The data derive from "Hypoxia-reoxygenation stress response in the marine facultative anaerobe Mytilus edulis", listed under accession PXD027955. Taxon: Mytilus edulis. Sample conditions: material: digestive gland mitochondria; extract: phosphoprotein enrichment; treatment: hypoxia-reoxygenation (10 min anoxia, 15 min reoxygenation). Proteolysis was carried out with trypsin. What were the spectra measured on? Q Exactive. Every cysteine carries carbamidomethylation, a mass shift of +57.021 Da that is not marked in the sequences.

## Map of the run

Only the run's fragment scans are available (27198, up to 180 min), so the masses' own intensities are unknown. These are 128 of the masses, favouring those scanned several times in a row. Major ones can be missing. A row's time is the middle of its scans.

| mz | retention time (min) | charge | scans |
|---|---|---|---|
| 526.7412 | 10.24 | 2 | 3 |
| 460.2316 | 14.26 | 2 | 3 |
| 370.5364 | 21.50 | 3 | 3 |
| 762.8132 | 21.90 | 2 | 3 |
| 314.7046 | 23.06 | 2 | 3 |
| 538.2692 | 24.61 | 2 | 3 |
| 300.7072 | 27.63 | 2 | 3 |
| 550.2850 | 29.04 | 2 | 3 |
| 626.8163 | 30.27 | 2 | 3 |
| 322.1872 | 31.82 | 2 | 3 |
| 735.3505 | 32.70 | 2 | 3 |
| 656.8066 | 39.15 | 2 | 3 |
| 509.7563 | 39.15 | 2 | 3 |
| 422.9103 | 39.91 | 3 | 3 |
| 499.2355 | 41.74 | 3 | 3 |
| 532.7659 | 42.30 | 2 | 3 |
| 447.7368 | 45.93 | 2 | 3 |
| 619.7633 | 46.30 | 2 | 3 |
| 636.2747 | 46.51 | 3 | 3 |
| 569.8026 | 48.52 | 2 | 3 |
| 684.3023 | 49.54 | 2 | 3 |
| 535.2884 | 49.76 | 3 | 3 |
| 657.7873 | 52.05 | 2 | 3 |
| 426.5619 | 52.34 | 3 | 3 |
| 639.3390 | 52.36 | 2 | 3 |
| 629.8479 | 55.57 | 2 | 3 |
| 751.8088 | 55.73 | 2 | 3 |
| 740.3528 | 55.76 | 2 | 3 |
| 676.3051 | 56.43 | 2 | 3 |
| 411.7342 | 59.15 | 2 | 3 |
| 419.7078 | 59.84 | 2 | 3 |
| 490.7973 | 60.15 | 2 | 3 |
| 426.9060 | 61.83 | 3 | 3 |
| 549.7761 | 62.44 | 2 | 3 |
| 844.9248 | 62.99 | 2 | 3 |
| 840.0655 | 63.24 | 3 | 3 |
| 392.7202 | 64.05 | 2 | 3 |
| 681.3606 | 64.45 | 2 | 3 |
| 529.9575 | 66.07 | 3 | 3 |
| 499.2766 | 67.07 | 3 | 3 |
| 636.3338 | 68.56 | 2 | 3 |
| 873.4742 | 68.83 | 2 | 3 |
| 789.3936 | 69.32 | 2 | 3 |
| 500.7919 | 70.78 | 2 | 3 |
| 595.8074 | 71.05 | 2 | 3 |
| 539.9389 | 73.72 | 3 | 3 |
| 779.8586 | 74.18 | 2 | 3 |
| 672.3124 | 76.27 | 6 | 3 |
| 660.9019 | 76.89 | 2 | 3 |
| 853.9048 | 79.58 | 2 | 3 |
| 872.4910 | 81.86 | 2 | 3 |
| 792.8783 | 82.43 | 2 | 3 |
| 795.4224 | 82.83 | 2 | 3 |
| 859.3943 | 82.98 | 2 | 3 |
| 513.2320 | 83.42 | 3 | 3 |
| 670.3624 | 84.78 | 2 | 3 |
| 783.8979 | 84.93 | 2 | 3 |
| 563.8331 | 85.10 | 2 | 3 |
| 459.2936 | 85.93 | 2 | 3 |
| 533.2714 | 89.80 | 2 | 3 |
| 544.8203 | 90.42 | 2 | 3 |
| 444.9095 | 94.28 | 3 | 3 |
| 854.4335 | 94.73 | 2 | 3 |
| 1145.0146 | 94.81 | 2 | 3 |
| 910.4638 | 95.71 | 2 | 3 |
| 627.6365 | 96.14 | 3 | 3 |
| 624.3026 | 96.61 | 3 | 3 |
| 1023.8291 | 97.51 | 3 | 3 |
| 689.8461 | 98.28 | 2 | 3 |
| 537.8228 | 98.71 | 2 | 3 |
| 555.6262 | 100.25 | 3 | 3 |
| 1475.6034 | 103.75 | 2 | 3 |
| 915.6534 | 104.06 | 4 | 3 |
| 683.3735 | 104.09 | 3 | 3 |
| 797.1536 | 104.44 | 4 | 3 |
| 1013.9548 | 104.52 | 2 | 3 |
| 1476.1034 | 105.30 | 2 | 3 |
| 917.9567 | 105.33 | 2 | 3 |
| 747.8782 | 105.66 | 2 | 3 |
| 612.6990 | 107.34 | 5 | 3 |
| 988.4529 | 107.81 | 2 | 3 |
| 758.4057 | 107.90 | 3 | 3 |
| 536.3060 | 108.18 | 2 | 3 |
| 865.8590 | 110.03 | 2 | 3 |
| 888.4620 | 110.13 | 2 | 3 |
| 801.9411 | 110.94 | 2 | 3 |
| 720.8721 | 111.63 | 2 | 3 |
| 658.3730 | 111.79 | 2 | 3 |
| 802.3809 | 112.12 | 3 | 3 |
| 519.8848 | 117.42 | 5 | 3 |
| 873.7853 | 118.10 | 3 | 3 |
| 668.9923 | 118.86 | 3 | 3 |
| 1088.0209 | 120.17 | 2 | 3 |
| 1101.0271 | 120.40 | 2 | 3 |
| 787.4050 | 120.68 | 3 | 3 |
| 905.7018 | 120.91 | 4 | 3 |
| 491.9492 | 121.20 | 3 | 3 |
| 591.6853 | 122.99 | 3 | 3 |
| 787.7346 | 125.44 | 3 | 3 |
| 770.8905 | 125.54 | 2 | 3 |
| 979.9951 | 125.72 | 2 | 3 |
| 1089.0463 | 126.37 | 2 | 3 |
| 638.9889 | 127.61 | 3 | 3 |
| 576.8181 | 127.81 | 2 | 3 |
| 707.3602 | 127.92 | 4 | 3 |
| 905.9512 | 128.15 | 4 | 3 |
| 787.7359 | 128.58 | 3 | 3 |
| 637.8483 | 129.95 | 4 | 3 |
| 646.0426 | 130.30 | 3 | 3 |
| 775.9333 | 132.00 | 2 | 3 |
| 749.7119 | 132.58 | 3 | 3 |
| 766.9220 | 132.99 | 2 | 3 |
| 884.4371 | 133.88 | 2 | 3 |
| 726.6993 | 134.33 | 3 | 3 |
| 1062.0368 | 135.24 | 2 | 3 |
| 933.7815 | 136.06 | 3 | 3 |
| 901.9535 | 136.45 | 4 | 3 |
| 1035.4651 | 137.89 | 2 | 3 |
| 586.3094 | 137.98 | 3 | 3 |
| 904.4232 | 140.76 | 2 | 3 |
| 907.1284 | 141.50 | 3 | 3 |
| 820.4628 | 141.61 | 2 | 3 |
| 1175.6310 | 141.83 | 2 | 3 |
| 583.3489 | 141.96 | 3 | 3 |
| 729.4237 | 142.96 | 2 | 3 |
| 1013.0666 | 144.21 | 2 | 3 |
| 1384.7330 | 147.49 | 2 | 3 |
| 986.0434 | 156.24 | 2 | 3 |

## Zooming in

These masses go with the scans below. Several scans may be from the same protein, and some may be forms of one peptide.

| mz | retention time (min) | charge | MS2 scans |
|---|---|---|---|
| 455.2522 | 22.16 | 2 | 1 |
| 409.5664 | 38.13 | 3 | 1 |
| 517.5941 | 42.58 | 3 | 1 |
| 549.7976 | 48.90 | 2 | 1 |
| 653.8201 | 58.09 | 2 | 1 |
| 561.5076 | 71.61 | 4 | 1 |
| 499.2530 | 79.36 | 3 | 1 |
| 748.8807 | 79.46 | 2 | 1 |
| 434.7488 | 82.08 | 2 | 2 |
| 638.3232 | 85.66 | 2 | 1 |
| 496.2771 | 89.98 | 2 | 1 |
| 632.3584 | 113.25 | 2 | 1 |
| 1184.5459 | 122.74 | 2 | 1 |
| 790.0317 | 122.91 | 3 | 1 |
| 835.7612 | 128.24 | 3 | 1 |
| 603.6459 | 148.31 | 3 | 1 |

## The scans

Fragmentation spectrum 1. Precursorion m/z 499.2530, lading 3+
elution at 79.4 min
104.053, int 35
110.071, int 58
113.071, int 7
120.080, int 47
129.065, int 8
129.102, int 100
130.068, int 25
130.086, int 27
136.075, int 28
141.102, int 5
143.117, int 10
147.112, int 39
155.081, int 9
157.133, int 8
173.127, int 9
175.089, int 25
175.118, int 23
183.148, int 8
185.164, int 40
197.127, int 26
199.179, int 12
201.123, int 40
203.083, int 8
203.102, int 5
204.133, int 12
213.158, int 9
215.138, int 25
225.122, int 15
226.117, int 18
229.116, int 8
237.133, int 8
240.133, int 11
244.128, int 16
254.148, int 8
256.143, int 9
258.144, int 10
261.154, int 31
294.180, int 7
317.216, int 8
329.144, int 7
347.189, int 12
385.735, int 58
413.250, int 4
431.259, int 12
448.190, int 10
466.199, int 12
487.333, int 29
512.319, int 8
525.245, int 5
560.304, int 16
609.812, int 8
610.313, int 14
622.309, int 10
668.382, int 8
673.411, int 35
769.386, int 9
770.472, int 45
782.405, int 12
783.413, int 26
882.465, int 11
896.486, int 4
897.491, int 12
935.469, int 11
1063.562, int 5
Explained peaks: y1 147.112 | y2 261.154 | y4 431.259 | y5 560.304 | y8 935.469 | y9 1063.562 | b2 203.083 | y1-H2O 129.102 | y1-NH3 130.086 | y2-NH3 244.128 | y4-H2O 413.250 | a2 175.089 | Imm-M 104.053 | Imm-F 120.080
Peptide call: MATEKDFLEAVNK [almost certain]

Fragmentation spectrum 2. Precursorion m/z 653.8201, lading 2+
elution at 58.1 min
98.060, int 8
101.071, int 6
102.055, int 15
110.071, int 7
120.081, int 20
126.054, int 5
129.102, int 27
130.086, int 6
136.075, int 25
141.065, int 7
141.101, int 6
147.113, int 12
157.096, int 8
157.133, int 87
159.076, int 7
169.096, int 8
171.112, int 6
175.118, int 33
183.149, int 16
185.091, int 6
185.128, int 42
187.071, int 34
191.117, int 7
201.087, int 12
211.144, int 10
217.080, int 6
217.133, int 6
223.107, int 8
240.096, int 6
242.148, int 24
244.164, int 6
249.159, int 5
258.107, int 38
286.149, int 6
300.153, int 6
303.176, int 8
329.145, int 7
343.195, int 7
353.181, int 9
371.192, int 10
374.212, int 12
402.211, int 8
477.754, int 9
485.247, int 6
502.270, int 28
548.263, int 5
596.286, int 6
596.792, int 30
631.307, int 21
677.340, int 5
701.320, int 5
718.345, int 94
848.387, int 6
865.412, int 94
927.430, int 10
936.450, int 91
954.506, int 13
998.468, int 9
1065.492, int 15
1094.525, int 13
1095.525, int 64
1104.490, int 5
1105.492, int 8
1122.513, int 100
Explained peaks: y1 175.118 | y2 303.176 | y3 374.212 | y4 502.270 | y5 631.307 | y6 718.345 | y7 865.412 | y8 936.450 | y9 1065.492 | y10 1122.513 | b2 185.128 | b3 242.148 | b4 371.192 | y2-NH3 286.149 | y4-NH3 485.247 | y6-NH3 701.320 | y7-NH3 848.387 | y10-NH3 1105.492 | b4-H2O 353.181 | a2 157.133 | a4 343.195 | int GE-CO 159.076 | int LG 171.112 | int GE 187.071 | int EA 201.087 | int SE 217.080 | int EQ-H2O 240.096 | int EQ 258.107 | int LGE 300.153 | int EQA 329.145 | Imm-Q 101.071 | Imm-E 102.055 | Imm-F 120.081
Peptide call: ALGEAFSEQAQR [almost certain]

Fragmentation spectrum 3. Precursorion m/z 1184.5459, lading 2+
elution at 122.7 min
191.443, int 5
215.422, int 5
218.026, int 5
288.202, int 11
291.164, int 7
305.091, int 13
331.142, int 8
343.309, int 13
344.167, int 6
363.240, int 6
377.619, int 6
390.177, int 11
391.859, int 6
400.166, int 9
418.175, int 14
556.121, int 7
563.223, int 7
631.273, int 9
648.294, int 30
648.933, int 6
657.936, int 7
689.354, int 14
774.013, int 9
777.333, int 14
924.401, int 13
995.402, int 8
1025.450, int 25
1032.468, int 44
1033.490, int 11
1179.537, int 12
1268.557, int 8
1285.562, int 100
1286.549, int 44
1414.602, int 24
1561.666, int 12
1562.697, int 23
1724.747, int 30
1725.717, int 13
Explained peaks: y3 291.164 | y6 648.294 | y7 777.333 | y8 924.401 | y9 1025.450 | y11 1285.562 | y12 1414.602 | y13 1561.666 | y14 1724.747 | y6-NH3 631.273 | int SCG 305.091 | int CGL 331.142 | int LSCG 418.175
Peptide call: ILSCGLYFEPYTFENQDGSK [highly likely]

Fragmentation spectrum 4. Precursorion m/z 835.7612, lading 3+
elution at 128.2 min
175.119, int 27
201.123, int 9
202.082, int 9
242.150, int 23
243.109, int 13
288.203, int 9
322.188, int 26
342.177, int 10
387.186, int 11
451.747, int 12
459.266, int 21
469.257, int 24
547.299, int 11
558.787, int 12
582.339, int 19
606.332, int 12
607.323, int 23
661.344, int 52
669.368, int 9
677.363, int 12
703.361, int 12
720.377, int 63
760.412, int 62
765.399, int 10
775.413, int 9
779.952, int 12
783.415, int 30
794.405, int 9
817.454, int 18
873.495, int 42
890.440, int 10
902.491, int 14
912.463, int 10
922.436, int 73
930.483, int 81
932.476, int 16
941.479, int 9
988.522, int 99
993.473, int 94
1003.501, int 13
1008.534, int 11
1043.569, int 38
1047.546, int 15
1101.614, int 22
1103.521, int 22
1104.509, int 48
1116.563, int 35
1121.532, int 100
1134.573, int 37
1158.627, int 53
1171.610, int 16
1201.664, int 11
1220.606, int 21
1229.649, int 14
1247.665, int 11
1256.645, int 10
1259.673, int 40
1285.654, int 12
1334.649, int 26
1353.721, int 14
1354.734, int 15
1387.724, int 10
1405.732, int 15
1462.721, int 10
Explained peaks: y1 175.119 | y2 288.203 | y4 459.266 | y5 606.332 | y6 720.377 | y8 922.436 | y9 993.473 | y10 1121.532 | y11 1220.606 | y12 1334.649 | b3 322.188 | b4 469.257 | b5 582.339 | b6 669.368 | b7 783.415 | b8 930.483 | b9 1043.569 | b10 1171.610 | b11 1285.654 | y10-H2O 1103.521 | y10-NH3 1104.509 | b7-H2O 765.399 | b8-H2O 912.463 | a8 902.491 | int LS 201.123 | int SN 202.082 | int LQ 242.150 | int QN 243.109 | int QNV 342.177
Peptide call: LAHFLSNFLQNVQASDNFGNLR [almost certain]

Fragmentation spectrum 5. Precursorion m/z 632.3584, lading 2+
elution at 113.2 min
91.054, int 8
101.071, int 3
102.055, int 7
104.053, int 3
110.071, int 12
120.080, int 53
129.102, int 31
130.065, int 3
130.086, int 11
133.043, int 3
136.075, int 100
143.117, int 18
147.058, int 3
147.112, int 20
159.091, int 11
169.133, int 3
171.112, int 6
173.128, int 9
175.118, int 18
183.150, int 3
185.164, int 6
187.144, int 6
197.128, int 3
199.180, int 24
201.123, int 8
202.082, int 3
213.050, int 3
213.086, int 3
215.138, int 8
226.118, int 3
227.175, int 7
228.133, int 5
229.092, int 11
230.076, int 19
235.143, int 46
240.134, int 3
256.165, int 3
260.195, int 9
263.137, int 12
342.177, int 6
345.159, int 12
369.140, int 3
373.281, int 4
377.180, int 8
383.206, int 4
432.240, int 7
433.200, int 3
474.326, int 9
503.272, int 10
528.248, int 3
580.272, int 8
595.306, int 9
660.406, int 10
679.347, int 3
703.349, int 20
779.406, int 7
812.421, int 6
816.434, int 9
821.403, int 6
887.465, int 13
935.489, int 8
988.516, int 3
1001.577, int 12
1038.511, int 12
Explained peaks: y1 147.112 | y2 260.195 | y3 373.281 | y4 474.326 | y5 660.406 | y8 1001.577 | b2 263.137 | b3 377.180 | y1-H2O 129.102 | y1-NH3 130.086 | a2 235.143 | int NNI 342.177 | Imm-Y 136.075 | Imm-W 159.091
Peptide call: YVNNIWTLLK [almost certain]

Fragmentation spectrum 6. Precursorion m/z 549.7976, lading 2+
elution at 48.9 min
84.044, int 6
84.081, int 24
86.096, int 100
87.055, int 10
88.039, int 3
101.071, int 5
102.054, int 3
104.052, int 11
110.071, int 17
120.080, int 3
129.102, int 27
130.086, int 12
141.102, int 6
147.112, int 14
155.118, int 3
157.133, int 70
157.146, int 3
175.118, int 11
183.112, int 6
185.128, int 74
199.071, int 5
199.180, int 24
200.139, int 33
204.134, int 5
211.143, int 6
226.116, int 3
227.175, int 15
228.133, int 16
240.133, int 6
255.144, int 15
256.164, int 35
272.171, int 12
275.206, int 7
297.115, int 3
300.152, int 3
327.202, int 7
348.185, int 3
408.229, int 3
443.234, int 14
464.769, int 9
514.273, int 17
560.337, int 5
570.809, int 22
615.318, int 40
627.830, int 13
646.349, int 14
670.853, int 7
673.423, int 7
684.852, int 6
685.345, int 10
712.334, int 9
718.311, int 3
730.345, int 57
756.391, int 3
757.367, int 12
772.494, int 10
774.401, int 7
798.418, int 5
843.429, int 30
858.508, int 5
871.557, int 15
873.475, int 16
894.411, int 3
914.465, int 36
Explained peaks: y1 175.118 | y2 272.171 | y4 443.234 | y5 514.273 | y6 615.318 | y7 730.345 | y8 843.429 | y9 914.465 | b2 185.128 | b3 256.164 | y2-NH3 255.144 | y7-H2O 712.334 | a2 157.133 | int ALD 300.152 | Imm-L/I 86.096 | Imm-N 87.055 | Imm-D 88.039
Peptide call: ALALDTAGNPR [almost certain]

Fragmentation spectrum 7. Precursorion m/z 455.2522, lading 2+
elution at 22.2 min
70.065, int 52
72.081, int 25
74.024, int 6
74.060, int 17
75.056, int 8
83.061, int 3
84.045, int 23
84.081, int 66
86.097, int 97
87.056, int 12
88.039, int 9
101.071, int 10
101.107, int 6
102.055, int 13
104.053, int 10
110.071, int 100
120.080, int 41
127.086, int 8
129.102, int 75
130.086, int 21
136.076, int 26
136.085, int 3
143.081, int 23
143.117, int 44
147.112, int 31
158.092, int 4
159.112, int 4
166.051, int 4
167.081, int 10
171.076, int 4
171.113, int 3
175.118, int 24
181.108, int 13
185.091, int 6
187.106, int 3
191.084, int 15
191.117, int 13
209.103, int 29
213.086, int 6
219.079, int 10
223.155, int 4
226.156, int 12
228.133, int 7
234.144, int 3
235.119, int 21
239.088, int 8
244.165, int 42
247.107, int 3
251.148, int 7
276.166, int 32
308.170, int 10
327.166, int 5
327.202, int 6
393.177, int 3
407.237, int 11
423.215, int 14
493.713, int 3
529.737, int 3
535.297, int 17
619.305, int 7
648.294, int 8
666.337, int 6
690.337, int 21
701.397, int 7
Explained peaks: y1 147.112 | y2 244.165 | y6 701.397 | b2 209.103 | b3 308.170 | b4 407.237 | b5 535.297 | b6 666.337 | y1-H2O 129.102 | y1-NH3 130.086 | y2-H2O 226.156 | a2 181.108 | int VVQ 327.202 | Imm-P 70.065 | Imm-V 72.081 | Imm-Q-NH3 84.045 | Imm-K-NH3 84.081 | Imm-Q 101.071 | Imm-K 101.107 | Imm-M 104.053 | Imm-H 110.071
Peptide call: HAVVQMPK [almost certain]

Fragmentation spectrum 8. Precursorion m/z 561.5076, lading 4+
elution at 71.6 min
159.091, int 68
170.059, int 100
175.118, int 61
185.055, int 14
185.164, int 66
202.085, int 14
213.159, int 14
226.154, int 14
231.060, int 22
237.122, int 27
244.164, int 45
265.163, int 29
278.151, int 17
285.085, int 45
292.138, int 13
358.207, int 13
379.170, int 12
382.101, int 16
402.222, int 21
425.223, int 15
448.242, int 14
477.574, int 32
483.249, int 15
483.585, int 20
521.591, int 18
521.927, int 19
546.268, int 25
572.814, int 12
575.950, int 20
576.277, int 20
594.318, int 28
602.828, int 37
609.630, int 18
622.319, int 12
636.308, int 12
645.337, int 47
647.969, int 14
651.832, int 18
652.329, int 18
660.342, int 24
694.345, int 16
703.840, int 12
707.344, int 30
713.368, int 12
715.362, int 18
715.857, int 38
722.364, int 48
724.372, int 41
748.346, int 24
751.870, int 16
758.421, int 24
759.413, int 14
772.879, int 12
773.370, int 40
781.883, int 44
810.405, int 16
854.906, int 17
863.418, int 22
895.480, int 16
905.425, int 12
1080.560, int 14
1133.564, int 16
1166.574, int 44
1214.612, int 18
Explained peaks: y1 175.118 | y4²⁺ 265.163 | y9²⁺ 602.828 | y9³⁺ 402.222 | y10²⁺ 660.342 | y11²⁺ 724.372 | y11³⁺ 483.249 | y12²⁺ 781.883 | y12³⁺ 521.591 | y13²⁺ 863.418 | y13³⁺ 575.950 | y14³⁺ 609.630 | y15³⁺ 647.969 | y9-NH3²⁺ 594.318 | y10-NH3²⁺ 651.832 | y11-H2O²⁺ 715.362 | y11-NH3²⁺ 715.857 | y12-H2O²⁺ 772.879 | y12-NH3²⁺ 773.370 | y13-NH3²⁺ 854.906 | y14-NH3²⁺ 905.425 | Imm-W 159.091 | y11³⁺ isotope 483.585 | y12³⁺ isotope 521.927 | y10-NH3²⁺ isotope 652.329
Peptide call: WDDTYDQDNYLREPTRR [almost certain]

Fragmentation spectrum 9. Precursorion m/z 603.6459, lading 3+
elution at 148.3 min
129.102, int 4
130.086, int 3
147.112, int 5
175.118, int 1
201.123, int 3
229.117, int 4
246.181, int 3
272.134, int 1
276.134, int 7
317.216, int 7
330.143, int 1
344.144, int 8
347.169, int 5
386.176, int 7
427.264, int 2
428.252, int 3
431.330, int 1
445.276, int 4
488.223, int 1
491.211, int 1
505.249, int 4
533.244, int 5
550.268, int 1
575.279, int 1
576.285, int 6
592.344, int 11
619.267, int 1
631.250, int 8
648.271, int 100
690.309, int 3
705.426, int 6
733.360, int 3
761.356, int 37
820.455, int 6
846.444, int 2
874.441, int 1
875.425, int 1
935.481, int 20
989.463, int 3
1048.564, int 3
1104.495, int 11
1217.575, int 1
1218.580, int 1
Explained peaks: y1 147.112 | y2 246.181 | y3 317.216 | y4 445.276 | y5 592.344 | y6 705.426 | y7 820.455 | y8 935.481 | y9 1048.564 | b2 272.134 | b3 386.176 | b4 533.244 | b5 648.271 | b6 761.356 | b7 874.441 | b8 989.463 | b9 1104.495 | b10 1217.575 | y1-H2O 129.102 | y1-NH3 130.086 | y4-H2O 427.264 | y4-NH3 428.252 | b5-NH3 631.250 | a4 505.249 | a6 733.360 | a7 846.444 | int DI-CO 201.123 | int DI 229.117 | int FQ 276.134 | int IDD 344.144 | int FQA 347.169 | int DDLF 491.211 | b10 isotope 1218.580
Peptide call: RDNFDIIDDLFQAVK [almost certain]

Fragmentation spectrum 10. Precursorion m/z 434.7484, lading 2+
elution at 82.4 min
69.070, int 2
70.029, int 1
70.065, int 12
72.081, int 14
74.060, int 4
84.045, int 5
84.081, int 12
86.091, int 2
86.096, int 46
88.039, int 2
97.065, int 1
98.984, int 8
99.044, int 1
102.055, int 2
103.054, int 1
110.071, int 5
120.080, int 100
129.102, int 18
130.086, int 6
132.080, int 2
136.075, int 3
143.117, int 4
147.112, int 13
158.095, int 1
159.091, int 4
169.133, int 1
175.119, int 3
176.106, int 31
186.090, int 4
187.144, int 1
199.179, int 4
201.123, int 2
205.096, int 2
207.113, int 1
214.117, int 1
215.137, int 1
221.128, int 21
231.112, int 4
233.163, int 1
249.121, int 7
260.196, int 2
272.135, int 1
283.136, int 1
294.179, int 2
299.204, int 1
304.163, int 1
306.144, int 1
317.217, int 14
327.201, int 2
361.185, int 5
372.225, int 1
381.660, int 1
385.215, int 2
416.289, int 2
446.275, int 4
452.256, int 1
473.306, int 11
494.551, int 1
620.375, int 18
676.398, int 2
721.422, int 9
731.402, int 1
Explained peaks: y1 147.112 | y2 260.196 | y3 317.217 | y4 416.289 | y5 473.306 | y6 620.375 | y7 721.422 | b2 249.121 | y1-H2O 129.102 | y1-NH3 130.086 | y3-H2O 299.204 | b2-H2O 231.112 | a2 221.128 | int FG 205.096 | int GVG 214.117 | int FGV 304.163 | int TFG 306.144 | int GVGI 327.201 | int FGVG 361.185 | Imm-V 72.081 | Imm-T 74.060 | Imm-K-NH3 84.081 | Imm-L/I 86.096 | Imm-F 120.080
Peptide call: FTFGVGIK [almost certain]

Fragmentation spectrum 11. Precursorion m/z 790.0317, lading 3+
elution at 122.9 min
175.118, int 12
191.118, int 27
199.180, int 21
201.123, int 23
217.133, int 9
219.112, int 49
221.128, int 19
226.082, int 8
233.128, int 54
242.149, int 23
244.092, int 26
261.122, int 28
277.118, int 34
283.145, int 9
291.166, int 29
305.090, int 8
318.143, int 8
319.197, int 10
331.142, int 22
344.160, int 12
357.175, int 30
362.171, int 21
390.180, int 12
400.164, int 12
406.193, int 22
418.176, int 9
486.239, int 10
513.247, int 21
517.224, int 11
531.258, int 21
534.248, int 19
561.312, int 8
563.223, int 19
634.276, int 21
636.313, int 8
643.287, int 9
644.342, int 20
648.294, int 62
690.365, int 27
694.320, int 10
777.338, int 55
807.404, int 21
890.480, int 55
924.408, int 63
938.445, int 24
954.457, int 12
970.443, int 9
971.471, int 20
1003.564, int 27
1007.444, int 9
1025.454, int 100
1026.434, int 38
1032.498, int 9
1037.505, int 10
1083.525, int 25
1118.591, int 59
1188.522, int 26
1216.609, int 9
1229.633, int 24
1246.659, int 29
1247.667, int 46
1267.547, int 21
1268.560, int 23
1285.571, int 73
The same neutral mass as scan 3, at another charge and at about the same time. The peaks in common include that scan's y3, y6, y7, y8, y9 and y11.
Explained peaks: y3 291.166 | y4 406.193 | y5 534.248 | y6 648.294 | y7 777.338 | y8 924.408 | y9 1025.454 | y10 1188.522 | y11 1285.571 | y11²⁺ 643.287 | b5 531.258 | b6 644.342 | b7 807.404 | b9 1083.525 | y5-NH3 517.224 | y9-H2O 1007.444 | y11-H2O 1267.547 | y11-NH3 1268.560 | y11-H2O²⁺ 634.276 | b5-H2O 513.247 | a2 199.180 | int LS 201.123 | int EN-H2O 226.082 | int PY-CO 233.128 | int EN 244.092 | int PY 261.122 | int FE 277.118 | int SCG 305.090 | int CGL 331.142 | int PYT-H2O 344.160 | int PYT 362.171 | int LSCG 418.176
Peptide call: ILSCGLYFEPYTFENQDGSK [almost certain]
Probable second peptide in the scan: FAIQDITVEELTAK/2 at m/z 789.42, with b2 219.112 | y3 319.197 | y6 690.365 | y8 890.480 | y9 1003.564 | y10 1118.591 | y11 1246.659

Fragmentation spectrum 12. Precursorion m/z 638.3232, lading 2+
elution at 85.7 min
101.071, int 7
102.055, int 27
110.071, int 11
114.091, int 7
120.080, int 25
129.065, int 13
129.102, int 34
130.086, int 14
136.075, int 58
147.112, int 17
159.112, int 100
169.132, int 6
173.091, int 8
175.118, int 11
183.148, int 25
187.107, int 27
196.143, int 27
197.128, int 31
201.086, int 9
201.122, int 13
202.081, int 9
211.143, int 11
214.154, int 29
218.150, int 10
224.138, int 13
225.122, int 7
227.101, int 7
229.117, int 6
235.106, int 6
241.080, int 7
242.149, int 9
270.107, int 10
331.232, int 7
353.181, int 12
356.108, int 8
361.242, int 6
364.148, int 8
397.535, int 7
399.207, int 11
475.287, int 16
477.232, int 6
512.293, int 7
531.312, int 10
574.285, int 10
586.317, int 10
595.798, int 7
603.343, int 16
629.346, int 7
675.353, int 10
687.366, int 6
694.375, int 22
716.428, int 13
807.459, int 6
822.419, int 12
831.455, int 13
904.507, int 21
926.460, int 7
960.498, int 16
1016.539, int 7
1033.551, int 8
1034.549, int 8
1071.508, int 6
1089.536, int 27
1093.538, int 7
Explained peaks: y1 147.112 | y3 361.242 | y4 475.287 | y5 603.343 | y6 716.428 | y7 831.455 | y8 960.498 | y9 1089.536 | b2 187.107 | y1-H2O 129.102 | y1-NH3 130.086 | y5-NH3 586.317 | a2 159.112 | Imm-Q 101.071 | Imm-E 102.055
Peptide call: SVEEDIQNTLK [almost certain]
Probable second peptide in the scan: QIEPIYAELAK/2 at m/z 637.85, with y2 218.150 | b2 242.149 | y3 331.232 | y5 531.312 | y6 694.375 | y7 807.459 | y8 904.507 | y9 1033.551

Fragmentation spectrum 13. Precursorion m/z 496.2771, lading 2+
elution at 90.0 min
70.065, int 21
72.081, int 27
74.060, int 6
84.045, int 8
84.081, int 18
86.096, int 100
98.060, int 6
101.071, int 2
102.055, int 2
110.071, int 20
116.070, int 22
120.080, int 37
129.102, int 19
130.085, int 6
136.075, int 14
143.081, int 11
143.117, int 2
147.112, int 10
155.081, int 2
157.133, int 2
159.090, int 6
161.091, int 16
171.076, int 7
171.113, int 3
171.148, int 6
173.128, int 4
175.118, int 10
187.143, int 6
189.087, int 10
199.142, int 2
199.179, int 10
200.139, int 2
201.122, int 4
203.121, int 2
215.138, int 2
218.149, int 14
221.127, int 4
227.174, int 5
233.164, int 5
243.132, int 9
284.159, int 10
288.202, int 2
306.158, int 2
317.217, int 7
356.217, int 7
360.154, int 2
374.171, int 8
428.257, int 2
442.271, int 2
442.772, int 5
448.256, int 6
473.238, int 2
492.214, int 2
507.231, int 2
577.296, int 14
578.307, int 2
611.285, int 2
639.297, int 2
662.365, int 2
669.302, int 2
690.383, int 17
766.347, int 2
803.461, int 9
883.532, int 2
Explained peaks: y1 147.112 | y2 218.149 | y3 317.217 | y4 448.256 | y5 577.296 | y6 690.383 | y7 803.461 | b2 189.087 | y1-H2O 129.102 | y1-NH3 130.085 | y2-H2O 200.139 | y2-NH3 201.122 | b2-H2O 171.076 | b3-H2O 284.159 | a2 161.091 | int VA-CO 143.117 | int VA 171.113 | int TL-CO 187.143 | int LL-CO 199.179 | int TL 215.138 | int LL 227.174 | int LE 243.132 | int LLE 356.217 | int EMV 360.154 | int LEM 374.171 | int LEMV 473.238 | Imm-V 72.081 | Imm-T 74.060 | Imm-E-H2O 84.045 | Imm-K-NH3 84.081 | Imm-L/I 86.096 | Imm-E 102.055
Peptide call: STLLEMVAK [almost certain]

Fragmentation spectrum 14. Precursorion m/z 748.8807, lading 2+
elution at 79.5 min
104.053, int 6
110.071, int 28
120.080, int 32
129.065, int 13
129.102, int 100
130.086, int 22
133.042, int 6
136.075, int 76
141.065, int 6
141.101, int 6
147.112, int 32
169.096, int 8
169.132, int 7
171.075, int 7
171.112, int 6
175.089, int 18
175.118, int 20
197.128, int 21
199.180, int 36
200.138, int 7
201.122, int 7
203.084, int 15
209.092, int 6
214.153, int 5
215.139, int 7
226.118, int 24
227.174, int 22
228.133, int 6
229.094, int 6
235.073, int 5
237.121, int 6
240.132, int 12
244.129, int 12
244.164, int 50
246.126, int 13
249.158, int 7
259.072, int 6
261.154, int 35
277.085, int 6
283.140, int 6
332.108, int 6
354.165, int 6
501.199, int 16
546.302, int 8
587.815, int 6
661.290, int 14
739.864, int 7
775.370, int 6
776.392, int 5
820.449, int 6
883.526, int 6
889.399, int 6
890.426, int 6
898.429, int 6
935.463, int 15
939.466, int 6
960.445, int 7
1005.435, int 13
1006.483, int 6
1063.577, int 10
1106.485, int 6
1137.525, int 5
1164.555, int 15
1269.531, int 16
Explained peaks: y1 147.112 | y2 261.154 | y7 820.449 | y9 1063.577 | b2 203.084 | y1-H2O 129.102 | y1-NH3 130.086 | y2-NH3 244.129 | a2 175.089 | prec-NH3²⁺ 739.864 | Imm-M 104.053 | Imm-F 120.080
Peptide call: MATEKDFLEAVNK isolated at M+1 [more likely than not]

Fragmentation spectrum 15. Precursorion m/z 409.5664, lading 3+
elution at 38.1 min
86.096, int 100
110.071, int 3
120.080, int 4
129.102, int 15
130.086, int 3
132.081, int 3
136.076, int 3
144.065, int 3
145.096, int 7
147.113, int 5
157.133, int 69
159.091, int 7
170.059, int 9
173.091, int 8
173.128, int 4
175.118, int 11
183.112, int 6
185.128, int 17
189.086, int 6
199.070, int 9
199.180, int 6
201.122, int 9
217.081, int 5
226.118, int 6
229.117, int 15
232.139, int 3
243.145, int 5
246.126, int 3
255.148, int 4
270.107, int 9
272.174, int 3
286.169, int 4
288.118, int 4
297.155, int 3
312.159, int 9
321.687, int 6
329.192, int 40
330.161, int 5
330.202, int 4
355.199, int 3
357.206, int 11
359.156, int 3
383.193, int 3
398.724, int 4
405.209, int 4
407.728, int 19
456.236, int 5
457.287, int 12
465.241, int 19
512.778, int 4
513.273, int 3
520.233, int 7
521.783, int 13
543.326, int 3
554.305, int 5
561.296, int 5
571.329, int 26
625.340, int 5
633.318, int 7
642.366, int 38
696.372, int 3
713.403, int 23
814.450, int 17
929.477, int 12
Relative to scan 6, the neutral mass is about 128.10 Da heavier. The peaks in common include scan 6's b2. Moved by the same mass: scan 6's y4 to 571.329 (y5 here), y5 to 642.366 (y6 here).
Explained peaks: y1 147.113 | y5 571.329 | y5²⁺ 286.169 | y6 642.366 | y6²⁺ 321.687 | y10²⁺ 521.783 | b2 185.128 | y1-H2O 129.102 | y1-NH3 130.086 | y5-NH3 554.305 | y6-NH3 625.340 | y10-H2O²⁺ 512.778 | y10-NH3²⁺ 513.273 | a2 157.133 | int TA-CO 145.096 | int TA 173.091 | int DT-CO 189.086 | int DT-H2O 199.070 | int LD-CO 201.122 | int DT 217.081 | int LD 229.117 | int DTA-H2O 270.107 | int DTA 288.118 | Imm-L/I 86.096
Peptide call: ALALDTAGNPRK [about even] or ALLADTAGNPRK [less likely]
The peaks leave doubt about the order of one residue pair.

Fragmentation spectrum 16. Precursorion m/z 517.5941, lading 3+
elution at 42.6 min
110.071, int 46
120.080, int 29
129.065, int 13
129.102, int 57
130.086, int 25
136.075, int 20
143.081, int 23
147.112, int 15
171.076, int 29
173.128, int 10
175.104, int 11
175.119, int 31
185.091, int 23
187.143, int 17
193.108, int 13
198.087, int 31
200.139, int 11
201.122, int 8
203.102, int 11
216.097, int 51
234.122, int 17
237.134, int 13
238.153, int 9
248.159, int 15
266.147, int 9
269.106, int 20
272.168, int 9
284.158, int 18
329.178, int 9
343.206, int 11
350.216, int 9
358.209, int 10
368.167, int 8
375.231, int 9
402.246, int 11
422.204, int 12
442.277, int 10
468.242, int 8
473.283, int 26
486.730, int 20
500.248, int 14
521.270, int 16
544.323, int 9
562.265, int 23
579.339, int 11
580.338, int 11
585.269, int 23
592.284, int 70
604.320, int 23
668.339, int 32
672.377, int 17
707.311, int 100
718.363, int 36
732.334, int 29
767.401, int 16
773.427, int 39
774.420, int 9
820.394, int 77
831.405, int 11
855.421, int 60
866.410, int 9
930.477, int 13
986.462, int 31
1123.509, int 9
Explained peaks: y1 175.119 | y3 402.246 | y4 473.283 | y5 604.320 | y6 718.363 | y7 855.421 | y8 986.462 | y9 1123.509 | y9²⁺ 562.265 | y11²⁺ 668.339 | b2 216.097 | b3 329.178 | b2-H2O 198.087 | int LVH 350.216 | Imm-H 110.071
Peptide call: TNLVHMHNMALNR [almost certain]

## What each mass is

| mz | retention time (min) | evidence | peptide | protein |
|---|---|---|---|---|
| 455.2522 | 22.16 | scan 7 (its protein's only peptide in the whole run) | HAVVQMPK | PTBP1 (A0A8S3PSA8) (rests on one peptide) |
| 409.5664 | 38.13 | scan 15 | ALALDTAGNPRK (uncertain) | GPR158/179 extracellular domain-containing protein (A0A8S3UBG0), if the peptide is right |
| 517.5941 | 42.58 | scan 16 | TNLVHMHNMALNR | GPR158/179 extracellular domain-containing protein (A0A8S3UBG0) |
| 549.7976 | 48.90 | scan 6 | ALALDTAGNPR | GPR158/179 extracellular domain-containing protein (A0A8S3UBG0) |
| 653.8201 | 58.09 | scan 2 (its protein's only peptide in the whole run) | ALGEAFSEQAQR | ARFIP (A0A8S3TXL7) (rests on one peptide) |
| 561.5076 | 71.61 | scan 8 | WDDTYDQDNYLREPTRR | GPR158/179 extracellular domain-containing protein (A0A8S3UBG0) |
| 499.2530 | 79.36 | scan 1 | MATEKDFLEAVNK | 26S proteasome regulatory subunit 7 (A0A8S3T990) |
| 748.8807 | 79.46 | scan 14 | MATEKDFLEAVNK isolated at M+1 (uncertain) | 26S proteasome regulatory subunit 7 (A0A8S3T990), if the peptide is right |
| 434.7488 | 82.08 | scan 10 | FTFGVGIK | GPR158/179 extracellular domain-containing protein (A0A8S3UBG0) |
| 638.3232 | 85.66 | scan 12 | SVEEDIQNTLK | 26S proteasome regulatory subunit 7 (A0A8S3T990) |
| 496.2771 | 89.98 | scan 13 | STLLEMVAK | CUL3 (A0A8S3RAM4) |
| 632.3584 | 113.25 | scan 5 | YVNNIWTLLK | CUL3 (A0A8S3RAM4) |
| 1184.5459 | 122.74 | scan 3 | ILSCGLYFEPYTFENQDGSK | GPR158/179 extracellular domain-containing protein (A0A8S3UBG0) |
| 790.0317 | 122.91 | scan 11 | ILSCGLYFEPYTFENQDGSK | GPR158/179 extracellular domain-containing protein (A0A8S3UBG0) |
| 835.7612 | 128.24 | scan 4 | LAHFLSNFLQNVQASDNFGNLR | GPR158/179 extracellular domain-containing protein (A0A8S3UBG0) |
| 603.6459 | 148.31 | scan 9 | RDNFDIIDDLFQAVK | GPR158/179 extracellular domain-containing protein (A0A8S3UBG0) |

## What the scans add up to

- Scans 1 and 12: 2 peptides of 26S proteasome regulatory subunit 7 (MEDL_42915, A0A8S3T990). These scans cover residues 49-59 and 405-417 of its 435 residues. Scan 14 may belong here too.
- Scans 3, 4, 6, 8, 9, 10, 11 and 16: 7 peptides of GPR158/179 extracellular domain-containing protein (MEDL_55765, A0A8S3UBG0). These scans cover residues 3-17, 55-67, 144-160, 203-210, 541-562, 586-605 and 620-630 of its 850 residues. Scan 15 may belong here too.
- Scans 5 and 13: 2 peptides of CUL3 (MEDL_20679, A0A8S3RAM4). These scans cover residues 25-34 and 159-167 of its 765 residues.